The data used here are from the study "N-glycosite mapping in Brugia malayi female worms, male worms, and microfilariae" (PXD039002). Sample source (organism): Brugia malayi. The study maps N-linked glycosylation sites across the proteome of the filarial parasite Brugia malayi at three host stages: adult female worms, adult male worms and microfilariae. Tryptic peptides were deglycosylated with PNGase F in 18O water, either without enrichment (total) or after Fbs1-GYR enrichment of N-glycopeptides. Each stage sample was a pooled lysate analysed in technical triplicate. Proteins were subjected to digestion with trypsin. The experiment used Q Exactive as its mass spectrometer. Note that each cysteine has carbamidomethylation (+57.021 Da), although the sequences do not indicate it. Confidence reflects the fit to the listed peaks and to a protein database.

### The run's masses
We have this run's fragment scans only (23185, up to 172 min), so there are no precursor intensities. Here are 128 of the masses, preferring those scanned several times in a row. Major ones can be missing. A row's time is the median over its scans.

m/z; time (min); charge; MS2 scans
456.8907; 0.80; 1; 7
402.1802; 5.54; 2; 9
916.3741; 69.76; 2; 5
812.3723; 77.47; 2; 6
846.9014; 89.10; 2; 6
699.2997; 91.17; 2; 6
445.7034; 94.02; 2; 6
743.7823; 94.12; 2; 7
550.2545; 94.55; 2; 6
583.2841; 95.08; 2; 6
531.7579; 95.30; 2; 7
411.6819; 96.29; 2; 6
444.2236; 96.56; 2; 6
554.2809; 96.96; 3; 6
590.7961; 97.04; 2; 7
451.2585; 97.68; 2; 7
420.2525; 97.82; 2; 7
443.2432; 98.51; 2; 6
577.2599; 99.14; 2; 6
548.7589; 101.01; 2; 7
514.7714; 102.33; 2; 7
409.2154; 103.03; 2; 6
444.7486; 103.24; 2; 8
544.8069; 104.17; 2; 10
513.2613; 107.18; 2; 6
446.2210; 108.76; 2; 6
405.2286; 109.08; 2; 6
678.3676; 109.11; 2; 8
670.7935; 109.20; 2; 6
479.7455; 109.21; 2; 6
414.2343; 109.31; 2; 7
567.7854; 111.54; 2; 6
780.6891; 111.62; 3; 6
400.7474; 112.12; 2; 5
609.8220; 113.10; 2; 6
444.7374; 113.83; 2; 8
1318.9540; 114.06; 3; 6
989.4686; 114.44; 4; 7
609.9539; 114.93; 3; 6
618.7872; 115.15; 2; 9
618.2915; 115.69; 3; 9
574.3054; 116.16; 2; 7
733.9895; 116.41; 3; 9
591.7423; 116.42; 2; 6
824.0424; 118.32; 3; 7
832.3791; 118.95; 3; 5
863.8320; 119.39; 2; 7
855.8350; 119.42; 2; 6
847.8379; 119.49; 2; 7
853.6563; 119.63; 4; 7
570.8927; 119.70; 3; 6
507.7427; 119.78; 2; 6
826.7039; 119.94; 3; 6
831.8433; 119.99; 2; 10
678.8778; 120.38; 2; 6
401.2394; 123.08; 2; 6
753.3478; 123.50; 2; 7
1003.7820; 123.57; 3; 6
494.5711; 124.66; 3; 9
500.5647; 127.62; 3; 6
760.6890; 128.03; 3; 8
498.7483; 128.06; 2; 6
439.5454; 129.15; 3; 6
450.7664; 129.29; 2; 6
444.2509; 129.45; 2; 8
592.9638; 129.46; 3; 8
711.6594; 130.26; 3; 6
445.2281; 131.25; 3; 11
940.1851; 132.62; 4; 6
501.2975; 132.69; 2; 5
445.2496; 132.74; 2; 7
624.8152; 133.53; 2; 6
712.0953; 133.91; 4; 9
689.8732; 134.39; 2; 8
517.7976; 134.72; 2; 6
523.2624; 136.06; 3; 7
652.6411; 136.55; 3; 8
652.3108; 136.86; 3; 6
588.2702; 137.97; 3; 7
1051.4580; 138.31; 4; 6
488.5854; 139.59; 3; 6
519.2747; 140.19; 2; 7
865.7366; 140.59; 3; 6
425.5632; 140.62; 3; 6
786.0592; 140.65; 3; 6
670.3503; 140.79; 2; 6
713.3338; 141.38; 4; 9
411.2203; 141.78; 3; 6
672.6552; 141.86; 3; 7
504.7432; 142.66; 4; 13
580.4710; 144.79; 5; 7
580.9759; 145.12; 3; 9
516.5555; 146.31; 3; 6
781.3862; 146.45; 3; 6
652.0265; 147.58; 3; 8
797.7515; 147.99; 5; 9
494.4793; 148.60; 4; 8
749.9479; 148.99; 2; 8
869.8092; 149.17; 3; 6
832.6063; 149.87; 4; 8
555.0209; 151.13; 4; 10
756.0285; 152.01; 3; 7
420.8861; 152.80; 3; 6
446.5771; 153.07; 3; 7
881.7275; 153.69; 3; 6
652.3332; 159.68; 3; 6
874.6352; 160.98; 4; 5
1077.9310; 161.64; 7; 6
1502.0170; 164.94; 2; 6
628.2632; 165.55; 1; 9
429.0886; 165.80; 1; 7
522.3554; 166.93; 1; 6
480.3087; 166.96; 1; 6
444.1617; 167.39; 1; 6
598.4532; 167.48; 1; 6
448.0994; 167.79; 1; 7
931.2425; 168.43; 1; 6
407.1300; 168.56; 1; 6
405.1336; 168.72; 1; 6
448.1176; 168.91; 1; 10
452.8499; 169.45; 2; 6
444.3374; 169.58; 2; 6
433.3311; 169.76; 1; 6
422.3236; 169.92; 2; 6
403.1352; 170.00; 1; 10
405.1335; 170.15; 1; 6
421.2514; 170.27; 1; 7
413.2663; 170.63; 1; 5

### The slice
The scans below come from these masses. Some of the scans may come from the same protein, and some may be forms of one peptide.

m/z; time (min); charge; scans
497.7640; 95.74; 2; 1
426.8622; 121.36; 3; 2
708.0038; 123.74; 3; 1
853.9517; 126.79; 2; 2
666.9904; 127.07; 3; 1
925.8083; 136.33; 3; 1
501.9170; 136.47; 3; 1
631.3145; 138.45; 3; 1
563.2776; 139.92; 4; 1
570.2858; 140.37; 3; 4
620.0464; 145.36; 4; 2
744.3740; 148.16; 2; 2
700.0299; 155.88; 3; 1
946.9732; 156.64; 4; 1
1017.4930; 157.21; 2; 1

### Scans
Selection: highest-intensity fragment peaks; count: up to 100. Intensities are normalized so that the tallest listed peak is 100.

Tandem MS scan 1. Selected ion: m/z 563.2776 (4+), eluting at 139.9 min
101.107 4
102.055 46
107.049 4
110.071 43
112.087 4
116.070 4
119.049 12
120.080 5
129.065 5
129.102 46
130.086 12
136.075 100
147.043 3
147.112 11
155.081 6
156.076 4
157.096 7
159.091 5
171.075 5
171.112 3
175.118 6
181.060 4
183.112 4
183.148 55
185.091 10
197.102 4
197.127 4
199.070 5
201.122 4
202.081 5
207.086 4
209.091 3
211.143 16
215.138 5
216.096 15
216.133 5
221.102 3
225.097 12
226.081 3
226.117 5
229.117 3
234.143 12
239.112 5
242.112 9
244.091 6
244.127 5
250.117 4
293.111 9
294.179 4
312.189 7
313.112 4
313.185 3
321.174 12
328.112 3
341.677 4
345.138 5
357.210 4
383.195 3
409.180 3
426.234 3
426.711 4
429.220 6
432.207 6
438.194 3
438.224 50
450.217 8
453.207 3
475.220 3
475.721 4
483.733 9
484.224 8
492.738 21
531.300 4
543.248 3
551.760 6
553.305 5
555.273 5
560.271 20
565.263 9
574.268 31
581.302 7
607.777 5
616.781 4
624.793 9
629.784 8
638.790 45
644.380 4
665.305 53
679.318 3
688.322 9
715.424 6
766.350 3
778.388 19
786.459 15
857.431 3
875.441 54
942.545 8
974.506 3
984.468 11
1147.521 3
Best match: KDISHTTSNYEVPITNESSK
Match probability: 99%
Identified fragments: imm. Y (136.075) | PI-CO internal (183.148) | y8 (875.441) | y6 (665.305) | y8++ (438.224) | y1-H2O (129.102) | imm. E (102.055) | b11++ (638.790) | imm. H (110.071) | b10++ (574.268) | b9++ (492.738) | y7 (778.388) | PI internal (211.143) | TN internal (216.096) | y1-NH3 (130.086) | SH internal (225.097) | y3 (321.174) | y2 (234.143) | y1 (147.112) | b9 (984.468) | b10-H2O++ (565.263) | YE internal (293.111) | b12++ (688.322) | b9-H2O++ (483.733) | b9-NH3++ (484.224) | y4 (450.217) | b11-H2O++ (629.784) | PIT internal (312.189) | b5 (581.302) | NE internal (244.091) | y4-H2O (432.207) | y8-H2O++ (429.220) | TNE internal (345.138) | b2-H2O (226.117) | SN internal (202.081) | b2 (244.127) | HT internal (239.112) | PITNE internal (555.273) | a2 (216.133) | a5 (553.305) | IT internal (215.138) | IS internal (201.122) | b8-H2O++ (426.711) | a1 (101.107) | SH-CO internal (197.102) | PIT-H2O internal (294.179) | IS-H2O internal (183.112) | VP internal (197.127) | b3 (357.210) | SH-H2O internal (207.086) | b6++ (341.677) | NE-H2O internal (226.081) | b12-H2O++ (679.318) | DISH internal (453.207) | b7-H2O++ (383.195) | b10 (1147.521) | HT-H2O internal (221.102) | y8-H2O (857.431) | DI internal (229.117) | y9 (974.506) | b4-H2O (426.234)

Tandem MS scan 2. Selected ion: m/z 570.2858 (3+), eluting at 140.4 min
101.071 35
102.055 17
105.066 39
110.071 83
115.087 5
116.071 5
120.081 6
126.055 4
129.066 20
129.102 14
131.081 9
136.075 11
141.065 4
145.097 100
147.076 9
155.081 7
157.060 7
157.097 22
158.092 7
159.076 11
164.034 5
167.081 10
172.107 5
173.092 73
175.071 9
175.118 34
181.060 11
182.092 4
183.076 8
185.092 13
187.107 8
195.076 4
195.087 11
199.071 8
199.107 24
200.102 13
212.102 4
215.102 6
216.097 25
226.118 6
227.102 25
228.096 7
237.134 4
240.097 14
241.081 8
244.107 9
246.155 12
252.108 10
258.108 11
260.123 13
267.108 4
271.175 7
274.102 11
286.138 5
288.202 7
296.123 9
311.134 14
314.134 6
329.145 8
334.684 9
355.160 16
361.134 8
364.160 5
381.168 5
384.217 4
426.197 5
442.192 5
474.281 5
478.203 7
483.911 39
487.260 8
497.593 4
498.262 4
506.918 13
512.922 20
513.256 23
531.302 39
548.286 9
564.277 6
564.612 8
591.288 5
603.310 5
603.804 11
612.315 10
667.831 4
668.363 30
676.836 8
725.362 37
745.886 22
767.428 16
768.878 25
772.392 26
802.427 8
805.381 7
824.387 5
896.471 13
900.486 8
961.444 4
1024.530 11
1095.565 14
Best match: TASPEQAQEVHGWIR
Match probability: 99%
Identified fragments: a2 (145.097) | imm. H (110.071) | b2 (173.092) | y4 (531.302) | y12+++ (483.911) | y12++ (725.362) | imm. Q (101.071) | y1 (175.118) | y5 (668.363) | PE internal (227.102) | y13++ (768.878) | PE-CO internal (199.107) | y13+++ isotope (513.256) | SP-CO internal (157.097) | y13+++ (512.922) | imm. E (102.055) | PEQ internal (355.160) | y6 (767.428) | EQ-H2O internal (240.097) | y9 (1095.565) | EQA-H2O internal (311.134) | SP internal (185.092) | QA internal (200.102) | b3 (260.123) | y7 (896.471) | y8 (1024.530) | HG internal (195.087) | AS internal (159.076) | EQ internal (258.108) | y10-NH3++ (603.804) | SP-H2O internal (167.081) | y10++ (612.315) | y9++ (548.286) | SPE-H2O internal (296.123) | y5++ (334.684) | AS-CO internal (131.081) | GW internal (244.107) | parent-NH3+++ (564.612) | y11++ (676.836) | EQA internal (329.145) | y2-NH3 (271.175) | y2 (288.202) | y1-NH3 (158.092) | b2-H2O (155.081) | parent-H2O+++ (564.277) | SPE internal (314.134) | SPEQ internal (442.192) | PEQA internal (426.197) | y10-H2O++ (603.310) | y3 (474.281) | HGW internal (381.168) | QA-CO internal (172.107) | y6++ (384.217) | VH internal (237.134) | y11-H2O++ (667.831) | AS-H2O internal (141.065)

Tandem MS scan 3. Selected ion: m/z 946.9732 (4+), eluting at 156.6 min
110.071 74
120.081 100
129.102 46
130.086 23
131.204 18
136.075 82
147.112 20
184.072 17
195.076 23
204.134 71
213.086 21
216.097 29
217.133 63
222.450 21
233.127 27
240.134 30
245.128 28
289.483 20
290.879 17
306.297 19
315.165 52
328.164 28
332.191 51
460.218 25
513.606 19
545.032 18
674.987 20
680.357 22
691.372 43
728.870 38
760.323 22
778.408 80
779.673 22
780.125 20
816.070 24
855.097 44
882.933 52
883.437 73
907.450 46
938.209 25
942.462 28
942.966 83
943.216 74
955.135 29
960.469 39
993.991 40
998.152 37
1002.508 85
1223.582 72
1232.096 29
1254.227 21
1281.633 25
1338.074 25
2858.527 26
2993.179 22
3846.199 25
Best match: QEGSNLNRPLHLNYQPAAPFTNVTNTESPYVQGK
Match probability: 90%
Identified fragments: imm. F (120.081) | b18++ (1002.508) | imm. Y (136.075) | y7 (778.408) | imm. H (110.071) | b15++ isotope (883.437) | y11 (1223.582) | y2 (204.134) | PF-CO internal (217.133) | y3-NH3 (315.165) | b15++ (882.933) | y3 (332.191) | y8 (907.450) | y1-H2O (129.102) | y6 (691.372) | b18-NH3++ (993.991) | b13-NH3++ (728.870) | PAA internal (240.134) | b22++ (1232.096) | TN internal (216.097) | PF internal (245.128) | parent-H2O++++ (942.462) | YQPA internal (460.218) | b23++ (1281.633) | y1-NH3 (130.086) | b12++ (680.357) | y1 (147.112)

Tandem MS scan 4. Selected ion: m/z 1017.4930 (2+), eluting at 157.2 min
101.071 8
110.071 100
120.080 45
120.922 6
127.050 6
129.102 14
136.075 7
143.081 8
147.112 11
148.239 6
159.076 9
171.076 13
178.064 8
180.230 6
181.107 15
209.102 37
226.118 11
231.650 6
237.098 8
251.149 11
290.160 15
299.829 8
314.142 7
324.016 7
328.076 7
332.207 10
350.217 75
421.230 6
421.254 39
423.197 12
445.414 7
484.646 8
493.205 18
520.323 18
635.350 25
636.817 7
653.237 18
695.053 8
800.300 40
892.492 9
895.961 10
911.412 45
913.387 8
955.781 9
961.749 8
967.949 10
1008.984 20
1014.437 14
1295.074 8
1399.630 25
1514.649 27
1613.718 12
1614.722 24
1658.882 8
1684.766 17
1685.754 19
Best match: VLHAVDSGLQTIFCCGEK
Match probability: 99%
Identified fragments: imm. H (110.071) | b3 (350.217) | imm. F (120.080) | y16++ (911.412) | y6 (800.300) | b4 (421.254) | HA internal (209.102) | y13 (1514.649) | b6 (635.350) | y12 (1399.630) | parent-NH3++ (1008.984) | y4 (493.205) | y5 (653.237) | b5 (520.323) | y15 (1684.766) | HA-CO internal (181.107) | y8 (1014.437) | y1-H2O (129.102) | HAVD internal (423.197) | y14 (1613.718) | LH internal (251.149) | y1 (147.112) | b3-H2O (332.207) | y17++ (967.949) | b9 (892.492) | y7 (913.387) | imm. Q (101.071)

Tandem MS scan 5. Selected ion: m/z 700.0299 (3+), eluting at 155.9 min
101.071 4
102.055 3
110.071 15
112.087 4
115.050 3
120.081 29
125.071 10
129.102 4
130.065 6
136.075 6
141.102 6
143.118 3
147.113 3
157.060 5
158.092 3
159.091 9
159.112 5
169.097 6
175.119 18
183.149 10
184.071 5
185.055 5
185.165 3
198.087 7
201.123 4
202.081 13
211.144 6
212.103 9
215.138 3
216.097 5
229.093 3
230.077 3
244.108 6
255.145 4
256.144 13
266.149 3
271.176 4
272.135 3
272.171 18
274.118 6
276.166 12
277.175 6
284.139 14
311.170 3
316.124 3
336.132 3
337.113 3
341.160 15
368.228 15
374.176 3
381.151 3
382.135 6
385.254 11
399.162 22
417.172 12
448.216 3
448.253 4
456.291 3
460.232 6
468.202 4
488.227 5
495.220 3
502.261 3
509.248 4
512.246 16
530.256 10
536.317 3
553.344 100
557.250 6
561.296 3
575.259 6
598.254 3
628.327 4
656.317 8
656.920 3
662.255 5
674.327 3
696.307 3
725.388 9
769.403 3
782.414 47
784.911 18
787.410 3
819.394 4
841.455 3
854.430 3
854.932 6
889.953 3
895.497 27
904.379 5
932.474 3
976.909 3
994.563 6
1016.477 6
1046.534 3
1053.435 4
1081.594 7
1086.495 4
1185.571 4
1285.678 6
Best match: SNNTIPWGFSVIGGDPAPIR
Match probability: 98%
Identified fragments: y5 (553.344) | y8 (782.414) | imm. F (120.081) | y9 (895.497) | b4-H2O (399.162) | y1 (175.119) | y15++ (784.911) | b5-H2O (512.246) | y3-NH3 (368.228) | PWG internal (341.160) | PW internal (284.139) | b2 (202.081) | PW-CO internal (256.144) | b4 (417.172) | y3 (385.254) | b5 (530.256) | IP-CO internal (183.149) | y7 (725.388) | imm. W (159.091) | NT-H2O internal (198.087) | y11 (1081.594) | y13 (1285.678) | WG internal (244.108) | PWGFS internal (575.259) | PA internal (169.097) | PA-CO internal (141.102) | y5++ (277.175) | y10 (994.563) | IP internal (211.144) | NT internal (216.097) | PWGF internal (488.227) | b2-NH3 (185.055) | b2-H2O (184.071) | imm. R-NH3 (112.087) | y9++ (448.253) | y2-NH3 (271.176) | b10-H2O (1086.495) | b11-H2O (1185.571) | y16++ (841.455) | a5 (502.261) | y1-NH3 (158.092) | NN internal (229.093) | y4 (456.291) | PWGFSV internal (674.327) | PAP internal (266.149) | TI internal (215.138) | GG internal (115.050) | y5-NH3 (536.317) | GGD internal (230.077) | b3 (316.124)

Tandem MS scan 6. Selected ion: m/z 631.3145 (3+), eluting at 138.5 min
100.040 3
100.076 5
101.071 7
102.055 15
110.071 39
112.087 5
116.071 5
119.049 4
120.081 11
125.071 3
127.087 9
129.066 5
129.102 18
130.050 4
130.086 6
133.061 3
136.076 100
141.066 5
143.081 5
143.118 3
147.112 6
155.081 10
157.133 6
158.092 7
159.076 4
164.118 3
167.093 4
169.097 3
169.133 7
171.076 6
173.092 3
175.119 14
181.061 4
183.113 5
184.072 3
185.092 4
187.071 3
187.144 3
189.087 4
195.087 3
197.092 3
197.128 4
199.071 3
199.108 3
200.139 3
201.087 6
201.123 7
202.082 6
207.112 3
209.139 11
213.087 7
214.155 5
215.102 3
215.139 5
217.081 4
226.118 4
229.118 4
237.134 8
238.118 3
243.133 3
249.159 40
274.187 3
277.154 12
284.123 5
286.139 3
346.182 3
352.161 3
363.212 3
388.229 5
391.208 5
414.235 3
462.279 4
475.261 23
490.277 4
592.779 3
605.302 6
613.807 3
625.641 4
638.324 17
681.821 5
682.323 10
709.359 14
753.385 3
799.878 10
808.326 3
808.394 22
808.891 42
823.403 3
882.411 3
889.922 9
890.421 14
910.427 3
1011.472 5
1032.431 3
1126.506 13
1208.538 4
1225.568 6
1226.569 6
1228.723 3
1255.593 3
Best match: LYGPVHVDTSNAYSNVR
Match probability: 99%
Identified fragments: imm. Y (136.076) | y15++ isotope (808.891) | a2 (249.159) | imm. H (110.071) | y4 (475.261) | y15++ (808.394) | y5 (638.324) | y16++ isotope (890.421) | y1 (175.119) | y6 (709.359) | y10 (1126.506) | b2 (277.154) | VH-CO internal (209.139) | y15-NH3++ (799.878) | GP internal (155.081) | y16++ (889.922) | GP-CO internal (127.087) | VH internal (237.134) | PV-CO internal (169.133) | y1-NH3 (158.092) | SN internal (202.082) | y11 isotope (1226.569) | TS-H2O internal (171.076) | y11 (1225.568) | y9 (1011.472) | y12++ (681.821) | GPVH internal (391.208) | y3 (388.229) | imm. R-NH3 (112.087) | DT internal (217.081) | PV internal (197.128) | parent-NH3+++ (625.641) | y11-NH3 (1208.538) | TS internal (189.087) | y8 (910.427) | y7 (823.403) | DT-H2O internal (199.071) | VD internal (215.102) | y6-H2O++ (346.182) | y2 (274.187) | HVD internal (352.161) | SN-H2O internal (184.072)

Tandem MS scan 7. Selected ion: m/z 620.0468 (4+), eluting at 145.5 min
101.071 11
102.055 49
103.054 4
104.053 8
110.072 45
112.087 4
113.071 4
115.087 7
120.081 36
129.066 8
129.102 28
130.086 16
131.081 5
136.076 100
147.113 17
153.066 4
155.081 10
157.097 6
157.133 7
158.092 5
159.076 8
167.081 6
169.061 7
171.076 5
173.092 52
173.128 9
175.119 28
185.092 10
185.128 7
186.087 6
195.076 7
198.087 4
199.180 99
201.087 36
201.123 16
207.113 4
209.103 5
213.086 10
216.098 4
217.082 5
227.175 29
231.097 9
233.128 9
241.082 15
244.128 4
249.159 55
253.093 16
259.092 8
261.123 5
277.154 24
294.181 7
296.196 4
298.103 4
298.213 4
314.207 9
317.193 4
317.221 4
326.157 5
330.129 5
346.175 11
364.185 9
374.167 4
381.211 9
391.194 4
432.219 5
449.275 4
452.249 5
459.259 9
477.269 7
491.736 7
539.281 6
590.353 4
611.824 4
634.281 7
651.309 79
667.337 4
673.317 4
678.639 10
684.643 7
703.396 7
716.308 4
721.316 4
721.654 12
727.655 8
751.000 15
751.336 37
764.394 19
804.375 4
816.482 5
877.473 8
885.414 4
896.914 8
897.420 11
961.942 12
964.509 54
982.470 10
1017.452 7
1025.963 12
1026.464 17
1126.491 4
Best match: LIAEEEGQSAHDKSPSMQSASFK
Match probability: 99%
Identified fragments: a2 (199.180) | imm. E (102.055) | imm. H (110.072) | y21+++ isotope (751.336) | imm. F (120.081) | b2 (227.175) | y1-H2O (129.102) | y2-NH3 (277.154) | y19++ isotope (1026.464) | y1 (147.113) | y1-NH3 (130.086) | y21+++ (751.000) | y19++ (1025.963) | imm. Q (101.071) | y17++ isotope (897.420) | y9 (982.470) | y3-NH3 (364.185) | y3 (381.211) | imm. M (104.053) | y17++ (896.914) | y19-NH3++ (1017.452) | y9++ (491.736) | y2 (294.181) | y5 (539.281) | AEE internal (330.129) | y4 (452.249) | b3 (298.213) | QSAS internal (374.167) | y8 (885.414) | y15++ (804.375) | y6 (667.337)

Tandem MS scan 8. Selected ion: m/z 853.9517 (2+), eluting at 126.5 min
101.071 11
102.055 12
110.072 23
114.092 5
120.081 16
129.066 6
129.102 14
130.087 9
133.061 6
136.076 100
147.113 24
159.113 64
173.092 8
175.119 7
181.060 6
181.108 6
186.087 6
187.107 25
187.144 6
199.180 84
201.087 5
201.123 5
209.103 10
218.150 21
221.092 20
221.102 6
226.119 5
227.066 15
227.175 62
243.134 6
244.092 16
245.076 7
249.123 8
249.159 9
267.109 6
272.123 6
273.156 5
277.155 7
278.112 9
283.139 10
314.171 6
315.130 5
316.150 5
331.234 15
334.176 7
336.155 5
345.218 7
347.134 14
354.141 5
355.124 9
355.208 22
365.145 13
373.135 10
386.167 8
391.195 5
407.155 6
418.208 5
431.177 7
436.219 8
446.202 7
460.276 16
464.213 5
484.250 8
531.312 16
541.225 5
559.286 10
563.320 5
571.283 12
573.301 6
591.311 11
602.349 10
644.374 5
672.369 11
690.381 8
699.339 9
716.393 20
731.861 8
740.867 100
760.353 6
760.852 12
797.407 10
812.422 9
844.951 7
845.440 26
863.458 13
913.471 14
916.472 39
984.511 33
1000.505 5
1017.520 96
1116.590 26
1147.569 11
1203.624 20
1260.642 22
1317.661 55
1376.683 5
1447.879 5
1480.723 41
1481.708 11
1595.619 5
Best match: ILYGGSVTAENAAELAK
Match probability: 99%
Identified fragments: y15++ (740.867) | imm. Y (136.076) | y10 (1017.520) | a2 (199.180) | SV-CO internal (159.113) | b2 (227.175) | y14 (1317.661) | y15 (1480.723) | y9 (916.472) | y11 (1116.590) | y8 (845.440) | SV internal (187.107) | y1 (147.113) | y13 (1260.642) | y2 (218.150) | y12 (1203.624) | YG internal (221.092) | y7 (716.393) | y5 (531.312) | y4 (460.276) | EN internal (244.092) | y3 (331.234) | y1-H2O (129.102) | YGGS internal (365.145) | imm. E (102.055) | b7-H2O (672.369) | b6 (591.311) | y16++ (797.407) | y6 (602.349) | y1-NH3 (130.087) | YGG internal (278.112) | LY-CO internal (249.159) | AENA internal (386.167) | TA internal (173.092) | b7 (690.381) | y15-H2O++ (731.861) | parent-H2O++ (844.951) | LYG internal (334.176) | LY internal (277.155) | b6-H2O (573.301) | NA internal (186.087) | AAE internal (272.123) | EL internal (243.134) | AEL internal (314.171) | y2-NH3 (201.123) | AEN internal (315.130) | AE internal (201.087) | LYGG internal (391.195) | a6 (563.320)

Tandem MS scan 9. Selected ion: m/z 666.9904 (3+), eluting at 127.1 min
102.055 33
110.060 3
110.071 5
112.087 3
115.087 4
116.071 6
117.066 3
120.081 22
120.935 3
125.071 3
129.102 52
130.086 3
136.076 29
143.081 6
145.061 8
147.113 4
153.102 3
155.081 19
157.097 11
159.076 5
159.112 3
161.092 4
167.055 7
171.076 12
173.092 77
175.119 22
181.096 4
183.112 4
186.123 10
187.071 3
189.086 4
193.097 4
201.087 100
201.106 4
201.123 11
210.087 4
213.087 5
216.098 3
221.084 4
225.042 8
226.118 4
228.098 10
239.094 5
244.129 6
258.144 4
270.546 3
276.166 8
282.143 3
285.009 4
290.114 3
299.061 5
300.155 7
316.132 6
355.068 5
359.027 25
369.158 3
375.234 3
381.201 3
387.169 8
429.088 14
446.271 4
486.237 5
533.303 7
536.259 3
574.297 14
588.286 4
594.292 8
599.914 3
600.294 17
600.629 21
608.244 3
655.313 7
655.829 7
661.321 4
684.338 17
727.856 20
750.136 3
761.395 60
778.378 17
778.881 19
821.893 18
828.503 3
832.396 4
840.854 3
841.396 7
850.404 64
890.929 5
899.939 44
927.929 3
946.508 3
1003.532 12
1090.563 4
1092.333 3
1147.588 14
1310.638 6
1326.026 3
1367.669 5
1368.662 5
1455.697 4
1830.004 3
Best match: AEVGSTSGYGSGGKPMSAVTR
Match probability: 99%
Identified fragments: b2 (201.087) | a2 (173.092) | y18++ (850.404) | y7 (761.395) | VG-CO internal (129.102) | y19++ (899.939) | imm. E (102.055) | imm. Y (136.076) | y1 (175.119) | y19+++ isotope (600.629) | y15++ (727.856) | y16++ isotope (778.881) | y17++ (821.893) | y16++ (778.378) | y19+++ (600.294) | y14++ (684.338) | y12 (1147.588) | y12++ (574.297) | y10 (1003.532) | ST-H2O internal (171.076) | VT internal (201.123) | VG internal (157.097) | GK internal (186.123) | PMSA internal (387.169) | GS internal (145.061) | y2 (276.166) | y13++ (655.829) | y5 (533.303) | y18-H2O++ (841.396) | b3 (300.155) | y13 (1310.638) | PMS internal (316.132) | VGS internal (244.129) | y14 isotope (1368.662) | y14 (1367.669) | PMSAV internal (486.237) | SA internal (159.076) | y19-H2O++ (890.929) | VT-H2O internal (183.112) | VGS-H2O internal (226.118) | y4 (446.271) | ST-CO internal (161.092) | ST internal (189.086) | y11 (1090.563) | SAV internal (258.144) | imm. R-NH3 (112.087) | y7++ (381.201) | GS-CO internal (117.066) | b3-H2O (282.143) | MSA internal (290.114) | y9 (946.508) | y3 (375.234)

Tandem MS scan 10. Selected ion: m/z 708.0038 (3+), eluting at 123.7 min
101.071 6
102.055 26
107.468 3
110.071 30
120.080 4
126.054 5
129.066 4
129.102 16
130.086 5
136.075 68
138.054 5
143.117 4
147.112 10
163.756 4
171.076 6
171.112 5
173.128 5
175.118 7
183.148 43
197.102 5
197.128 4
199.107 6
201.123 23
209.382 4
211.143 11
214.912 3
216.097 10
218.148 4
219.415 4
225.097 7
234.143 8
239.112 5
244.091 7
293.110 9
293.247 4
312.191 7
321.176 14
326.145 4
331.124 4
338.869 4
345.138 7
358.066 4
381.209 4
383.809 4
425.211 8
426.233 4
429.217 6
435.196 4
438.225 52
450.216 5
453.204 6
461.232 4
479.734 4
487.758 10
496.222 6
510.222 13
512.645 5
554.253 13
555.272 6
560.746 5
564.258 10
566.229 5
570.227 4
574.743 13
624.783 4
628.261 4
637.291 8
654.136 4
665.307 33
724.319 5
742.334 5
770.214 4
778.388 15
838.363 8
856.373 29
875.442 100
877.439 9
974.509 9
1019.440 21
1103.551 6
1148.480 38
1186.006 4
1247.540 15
Against scan 1, this peptide measures about 128.09 Da lighter. Shared peaks include scan 1's y2, y3, y4, y6, y7, y8, y8++ and y9. Shifted by that mass, divided by the ion's charge: that scan's b5 to 453.204 (b4 here), b9 to 856.373 (b8 here), b10 to 1019.440 (b9 here), b10++ to 510.222 (b9++ here), b11++ to 574.743 (b10++ here).
Best match: DISHTTSNYEVPITNESSK
Match probability: 99%
Identified fragments: y8 (875.442) | imm. Y (136.075) | y8++ (438.225) | PI-CO internal (183.148) | b10 (1148.480) | y6 (665.307) | imm. H (110.071) | b8 (856.373) | imm. E (102.055) | a2 (201.123) | b9 (1019.440) | y1-H2O (129.102) | b11 (1247.540) | y7 (778.388) | y3 (321.176) | b9++ (510.222) | b5 (554.253) | b10++ (574.743) | PI internal (211.143) | y9++ (487.758) | TN internal (216.097) | y1 (147.112) | y5 (564.258) | y9 (974.509) | YE internal (293.110) | b8-H2O (838.363) | b6-H2O (637.291) | y2 (234.143) | a4 (425.211) | TNE internal (345.138) | PIT internal (312.191) | NE internal (244.091) | SH internal (225.097) | b4 (453.204) | y8-H2O++ (429.217) | PITNE internal (555.272) | y10 (1103.551) | y4 (450.216) | b7 (742.334) | y1-NH3 (130.086) | SH-CO internal (197.102) | HT internal (239.112) | b7-H2O (724.319) | b10-NH3++ (566.229) | b4-H2O (435.196) | SHT internal (326.145) | PITN internal (426.233) | NES internal (331.124) | VP internal (197.128)

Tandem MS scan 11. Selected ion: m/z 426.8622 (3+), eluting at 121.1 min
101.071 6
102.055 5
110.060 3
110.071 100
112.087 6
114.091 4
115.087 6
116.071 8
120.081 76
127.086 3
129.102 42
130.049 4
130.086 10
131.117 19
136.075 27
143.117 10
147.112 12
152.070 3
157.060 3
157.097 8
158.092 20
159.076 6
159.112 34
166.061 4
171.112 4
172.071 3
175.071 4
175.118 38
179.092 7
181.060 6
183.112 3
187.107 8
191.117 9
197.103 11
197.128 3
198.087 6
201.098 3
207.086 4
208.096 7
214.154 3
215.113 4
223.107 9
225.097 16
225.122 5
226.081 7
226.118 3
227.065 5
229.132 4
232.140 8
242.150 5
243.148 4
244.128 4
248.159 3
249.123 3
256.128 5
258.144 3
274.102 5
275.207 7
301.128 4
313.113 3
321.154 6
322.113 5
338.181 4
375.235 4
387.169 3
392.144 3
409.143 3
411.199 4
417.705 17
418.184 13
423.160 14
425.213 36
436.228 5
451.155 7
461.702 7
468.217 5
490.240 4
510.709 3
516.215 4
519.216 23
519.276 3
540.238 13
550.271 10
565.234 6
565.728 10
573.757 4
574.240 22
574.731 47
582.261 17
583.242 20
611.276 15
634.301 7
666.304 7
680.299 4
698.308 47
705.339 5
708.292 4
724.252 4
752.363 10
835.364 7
Best match: LQDSHSADSYR
Match probability: 99%
Identified fragments: imm. H (110.071) | y10-NH3++ (574.731) | y6 (698.308) | y1 (175.118) | y3 (425.213) | imm. Y (136.075) | y9++ (519.216) | y10-H2O++ (574.240) | y10++ (583.242) | y1-NH3 (158.092) | SH internal (225.097) | y5 (611.276) | y7++ (418.184) | y4 (540.238) | SH-CO internal (197.103) | y8++ (461.702) | y7 (835.364) | SA internal (159.076) | imm. R-NH3 (112.087) | imm. Q (101.071) | y2-NH3 (321.154) | SAD internal (274.102) | b2-NH3 (225.122) | b2 (242.150) | y2 (338.181) | y6-H2O (680.299) | SH-H2O internal (207.086) | a2 (214.154)

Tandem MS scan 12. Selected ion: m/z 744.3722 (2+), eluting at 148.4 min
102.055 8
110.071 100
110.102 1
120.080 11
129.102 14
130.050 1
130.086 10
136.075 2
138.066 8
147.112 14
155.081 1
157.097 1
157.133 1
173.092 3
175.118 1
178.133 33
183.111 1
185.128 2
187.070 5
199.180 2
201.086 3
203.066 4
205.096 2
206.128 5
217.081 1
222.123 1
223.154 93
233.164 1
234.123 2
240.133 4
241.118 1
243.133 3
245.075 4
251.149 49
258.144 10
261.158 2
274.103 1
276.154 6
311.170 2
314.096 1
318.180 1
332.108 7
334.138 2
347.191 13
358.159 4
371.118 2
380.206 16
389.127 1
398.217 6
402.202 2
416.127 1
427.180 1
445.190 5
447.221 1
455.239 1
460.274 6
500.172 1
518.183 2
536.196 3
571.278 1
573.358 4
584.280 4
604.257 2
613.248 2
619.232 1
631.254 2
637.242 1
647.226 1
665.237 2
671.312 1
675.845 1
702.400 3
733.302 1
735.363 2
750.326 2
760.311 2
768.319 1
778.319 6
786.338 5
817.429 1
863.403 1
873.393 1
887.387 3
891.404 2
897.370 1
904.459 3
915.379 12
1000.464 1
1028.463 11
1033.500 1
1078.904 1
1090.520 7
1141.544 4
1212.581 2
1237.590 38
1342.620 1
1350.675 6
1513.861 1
Best match: HIFGESDELIAEK
Match probability: 99%
Identified fragments: imm. H (110.071) | a2 (223.154) | b2 (251.149) | y11 (1237.590) | b3-H2O (380.206) | y1-H2O (129.102) | y1 (147.112) | y3 (347.191) | b8 (915.379) | imm. F (120.080) | b9 (1028.463) | y2-H2O (258.144) | y1-NH3 (130.086) | imm. E (102.055) | y10 (1090.520) | ESD internal (332.108) | y2 (276.154) | y12 (1350.675) | y4 (460.274) | b3 (398.217) | SDEL internal (445.190) | b7 (786.338) | GE internal (187.070) | y5 (573.358) | b5 (584.280) | SD internal (203.066) | b10 (1141.544) | DE internal (245.075) | DEL internal (358.159) | a8 (887.387) | EL internal (243.133) | y6 (702.400) | AE-CO internal (173.092) | y8 (904.459) | AE internal (201.086) | b11 (1212.581) | IA internal (185.128) | FGE internal (334.138) | parent-H2O++ (735.363) | FG internal (205.096) | IF internal (261.158) | ESD-H2O internal (314.096) | y12++ (675.845) | IF-CO internal (233.164) | a9 (1000.464) | b10++ (571.278) | GES internal (274.103) | GESD internal (389.127) | b6 (671.312) | ES internal (217.081) | b8-H2O (897.370) | IFGE internal (447.221) | y7 (817.429) | IFG internal (318.180) | y9 (1033.500) | IA-CO internal (157.133) | b4 (455.239)

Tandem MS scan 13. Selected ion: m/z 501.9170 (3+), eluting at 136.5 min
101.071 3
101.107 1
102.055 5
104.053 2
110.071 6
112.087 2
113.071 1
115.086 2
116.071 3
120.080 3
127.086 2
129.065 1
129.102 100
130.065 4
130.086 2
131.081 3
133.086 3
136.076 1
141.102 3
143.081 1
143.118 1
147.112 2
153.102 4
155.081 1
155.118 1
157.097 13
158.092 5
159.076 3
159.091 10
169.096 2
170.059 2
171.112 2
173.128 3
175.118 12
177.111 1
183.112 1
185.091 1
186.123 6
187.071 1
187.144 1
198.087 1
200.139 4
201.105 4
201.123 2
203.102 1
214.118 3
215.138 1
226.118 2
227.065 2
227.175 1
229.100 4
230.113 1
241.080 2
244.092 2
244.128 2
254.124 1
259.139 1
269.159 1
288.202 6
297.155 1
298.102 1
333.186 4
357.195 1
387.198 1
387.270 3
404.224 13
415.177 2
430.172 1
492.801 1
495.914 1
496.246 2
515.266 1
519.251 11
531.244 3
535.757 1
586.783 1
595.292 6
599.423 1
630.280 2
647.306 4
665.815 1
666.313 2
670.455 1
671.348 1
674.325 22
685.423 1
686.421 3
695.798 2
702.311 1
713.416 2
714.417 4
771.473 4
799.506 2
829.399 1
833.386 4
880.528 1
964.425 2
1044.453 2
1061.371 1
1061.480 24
Best match: GVSAKPMWQDAGTR
Match probability: 99%
Identified fragments: a2 (129.102) | y9 (1061.480) | y12++ (674.325) | b2 (157.097) | y4 (404.224) | y1 (175.118) | y5 (519.251) | imm. W (159.091) | y10++ (595.292) | y1-NH3 (158.092) | y6 (647.306) | y7 (833.386) | PM-CO internal (201.105) | PM internal (229.100) | AK internal (200.139) | y3 (333.186) | imm. Q (101.071) | SA-CO internal (131.081) | y9++ (531.244) | SA internal (159.076) | b3 (244.128) | y9-NH3 (1044.453) | y6-NH3 (630.280) | QD internal (244.092) | b3-H2O (226.118) | PMW internal (415.177) | y8 (964.425) | imm. R-NH3 (112.087) | imm. M (104.053) | parent-H2O+++ isotope (496.246) | parent-H2O+++ (495.914) | b4-H2O (297.155) | y10-NH3++ (586.783) | b7 (671.348) | y4-NH3 (387.198) | imm. K (101.107) | DA internal (187.071) | y2-NH3 (259.139) | AG internal (129.065) | WQD internal (430.172) | y12-NH3++ (665.815) | KPM internal (357.195) | AGT internal (230.113)

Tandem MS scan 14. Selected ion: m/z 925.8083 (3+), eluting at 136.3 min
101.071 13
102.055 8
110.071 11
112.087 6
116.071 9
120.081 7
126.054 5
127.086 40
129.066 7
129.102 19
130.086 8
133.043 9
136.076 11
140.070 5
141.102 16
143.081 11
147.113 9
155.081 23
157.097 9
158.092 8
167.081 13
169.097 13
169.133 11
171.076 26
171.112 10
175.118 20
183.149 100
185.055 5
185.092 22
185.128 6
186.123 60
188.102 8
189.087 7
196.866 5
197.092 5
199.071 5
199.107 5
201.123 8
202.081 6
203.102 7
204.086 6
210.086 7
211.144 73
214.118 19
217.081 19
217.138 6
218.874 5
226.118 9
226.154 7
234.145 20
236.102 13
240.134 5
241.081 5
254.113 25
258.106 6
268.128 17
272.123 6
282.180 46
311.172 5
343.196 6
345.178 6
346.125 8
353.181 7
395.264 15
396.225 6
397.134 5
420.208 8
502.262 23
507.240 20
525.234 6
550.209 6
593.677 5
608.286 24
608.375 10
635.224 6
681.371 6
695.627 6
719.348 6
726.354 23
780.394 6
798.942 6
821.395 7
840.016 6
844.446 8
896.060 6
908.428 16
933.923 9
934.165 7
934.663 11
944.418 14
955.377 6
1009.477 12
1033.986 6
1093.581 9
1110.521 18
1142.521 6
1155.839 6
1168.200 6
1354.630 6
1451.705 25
Best match: NVPIALGTSTPSSVPLMTTSNVTSGESK
Match probability: 99%
Identified fragments: a2 (186.123) | PIA internal (282.180) | y14 (1451.705) | PSS-H2O internal (254.113) | y6 (608.286) | y14++ (726.354) | y2 (234.145) | y5 (507.240) | y1-H2O (129.102) | b2 (214.118) | y11 (1110.521) | y9 (908.428) | PIAL internal (395.264) | y10 (1009.477) | b6 (608.375) | y1 (147.113) | y1-NH3 (130.086) | y4 (420.208) | imm. E (102.055) | y8 (821.395) | y3-H2O (345.178) | ALGT internal (343.196) | PSS internal (272.123) | b2-NH3 (197.092) | b3 (311.172)

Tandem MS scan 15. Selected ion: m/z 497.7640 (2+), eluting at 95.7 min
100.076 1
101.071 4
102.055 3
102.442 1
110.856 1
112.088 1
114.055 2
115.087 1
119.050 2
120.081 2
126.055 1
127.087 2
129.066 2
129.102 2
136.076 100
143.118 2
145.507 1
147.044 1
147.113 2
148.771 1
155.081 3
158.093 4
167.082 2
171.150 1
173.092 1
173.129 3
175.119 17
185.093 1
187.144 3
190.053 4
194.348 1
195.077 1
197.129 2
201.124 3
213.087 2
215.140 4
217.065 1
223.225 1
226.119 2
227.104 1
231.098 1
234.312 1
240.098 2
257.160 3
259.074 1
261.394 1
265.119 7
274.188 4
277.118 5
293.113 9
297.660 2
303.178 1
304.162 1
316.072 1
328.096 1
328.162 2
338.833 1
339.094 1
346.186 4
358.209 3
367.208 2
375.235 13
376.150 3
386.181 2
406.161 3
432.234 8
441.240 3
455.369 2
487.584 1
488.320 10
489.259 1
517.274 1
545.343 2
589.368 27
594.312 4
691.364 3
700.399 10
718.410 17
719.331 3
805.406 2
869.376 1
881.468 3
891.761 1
Best match: (ac)-AYETITVR
Match probability: 99%
Identified fragments: imm. Y (136.076) | y5 (589.368) | y6 (718.410) | y1 (175.119) | y3 (375.235) | y4 (488.320) | y6-H2O (700.399) | YE internal (293.113) | y7-H2O++ (432.234) | YE-CO internal (265.119) | b2 (277.118) | y1-NH3 (158.093) | y2 (274.188) | TI internal (215.140) | TV-CO internal (173.129) | b3 (406.161) | y7 (881.468) | y7++ (441.240) | TI-CO internal (187.144) | y2-NH3 (257.160) | TV internal (201.124) | y3-NH3 (358.209) | imm. E (102.055) | ET-H2O internal (213.087) | b1 (114.055) | TI-H2O internal (197.129) | ET internal (231.098) | imm. R-NH3 (112.088)

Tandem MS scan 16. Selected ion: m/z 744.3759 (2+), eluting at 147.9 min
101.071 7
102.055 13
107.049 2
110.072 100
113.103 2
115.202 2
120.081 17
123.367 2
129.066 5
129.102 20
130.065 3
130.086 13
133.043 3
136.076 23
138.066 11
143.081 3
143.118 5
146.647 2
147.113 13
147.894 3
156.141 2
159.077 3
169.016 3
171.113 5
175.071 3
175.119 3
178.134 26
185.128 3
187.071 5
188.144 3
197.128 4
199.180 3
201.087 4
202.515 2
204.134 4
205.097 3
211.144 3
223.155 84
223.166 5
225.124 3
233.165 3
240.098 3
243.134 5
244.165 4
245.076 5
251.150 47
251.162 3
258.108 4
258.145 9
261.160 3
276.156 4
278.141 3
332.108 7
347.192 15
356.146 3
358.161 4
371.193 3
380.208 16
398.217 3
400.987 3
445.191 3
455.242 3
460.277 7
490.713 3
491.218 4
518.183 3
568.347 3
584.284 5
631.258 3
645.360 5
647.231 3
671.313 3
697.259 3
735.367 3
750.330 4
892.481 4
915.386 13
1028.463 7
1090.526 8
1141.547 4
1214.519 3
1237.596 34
Same precursor as scan 12. Recurring here: that scan's b9, b10, y1, y2, y3, y4, y10 and y11.
Best match: HIFGESDELIAEK
Match probability: 99%
Identified fragments: imm. H (110.072) | a2 (223.155) | b2 (251.150) | y11 (1237.596) | y1-H2O (129.102) | imm. F (120.081) | b3-H2O (380.208) | y3 (347.192) | y1 (147.113) | imm. E (102.055) | b8 (915.386) | y1-NH3 (130.086) | y2-H2O (258.145) | y10 (1090.526) | y4 (460.277) | b9 (1028.463) | ESD internal (332.108) | DE internal (245.076) | GE internal (187.071) | EL internal (243.134) | b5 (584.284) | AE internal (201.087) | DEL internal (358.161) | b10 (1141.547) | y2 (276.156) | IF-CO internal (233.165) | FG internal (205.097) | b3 (398.217) | parent-H2O++ (735.367) | IA internal (185.128) | IF internal (261.160) | EL-H2O internal (225.124) | GE-CO internal (159.077) | b4 (455.242) | b6 (671.313) | SDEL internal (445.191)

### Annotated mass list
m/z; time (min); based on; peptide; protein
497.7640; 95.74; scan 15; (ac)-AYETITVR; Bm7673 (A0A0K0JTD0)
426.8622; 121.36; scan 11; LQDSHSADSYR; Bm7673 (A0A0K0JTD0)
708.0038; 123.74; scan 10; DISHTTSNYEVPITNESSK; Bm7673 (A0A0K0JTD0)
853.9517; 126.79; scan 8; ILYGGSVTAENAAELAK; bma-tpi-1
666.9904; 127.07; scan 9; AEVGSTSGYGSGGKPMSAVTR; Bm7673 (A0A0K0JTD0)
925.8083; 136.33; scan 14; NVPIALGTSTPSSVPLMTTSNVTSGESK; Bm7673 (A0A0K0JTD0)
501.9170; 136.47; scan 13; GVSAKPMWQDAGTR; Bm7673 (A0A0K0JTD0)
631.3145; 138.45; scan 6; LYGPVHVDTSNAYSNVR; Bm7673 (A0A0K0JTD0)
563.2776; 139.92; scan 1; KDISHTTSNYEVPITNESSK; Bm7673 (A0A0K0JTD0)
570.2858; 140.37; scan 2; TASPEQAQEVHGWIR; bma-tpi-1
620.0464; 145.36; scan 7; LIAEEEGQSAHDKSPSMQSASFK; Bm7673 (A0A0K0JTD0)
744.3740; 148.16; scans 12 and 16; HIFGESDELIAEK; bma-tpi-1
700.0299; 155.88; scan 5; SNNTIPWGFSVIGGDPAPIR; Bm7673 (A0A0K0JTD0)
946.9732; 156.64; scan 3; QEGSNLNRPLHLNYQPAAPFTNVTNTESPYVQGK; Bm7673 (A0A0K0JTD0)
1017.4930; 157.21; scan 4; VLHAVDSGLQTIFCCGEK; bma-tpi-1

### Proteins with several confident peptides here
- Scans 1, 3, 5, 6, 7, 9, 10, 11, 13, 14 and 15: 11 peptides of Bm7673 (Bm7673, A0A0K0JTD0). These scans cover residues 2-9, 13-32, 125-144, 153-186, 188-264, 279-292 and 363-385 of its 396 residues.
- Scans 2, 4, 8, 12 and 16: 4 peptides of Triosephosphate isomerase (bma-tpi-1, A0A0J9YA50). These scans cover residues 99-129, 174-188 and 205-221 of its 247 residues.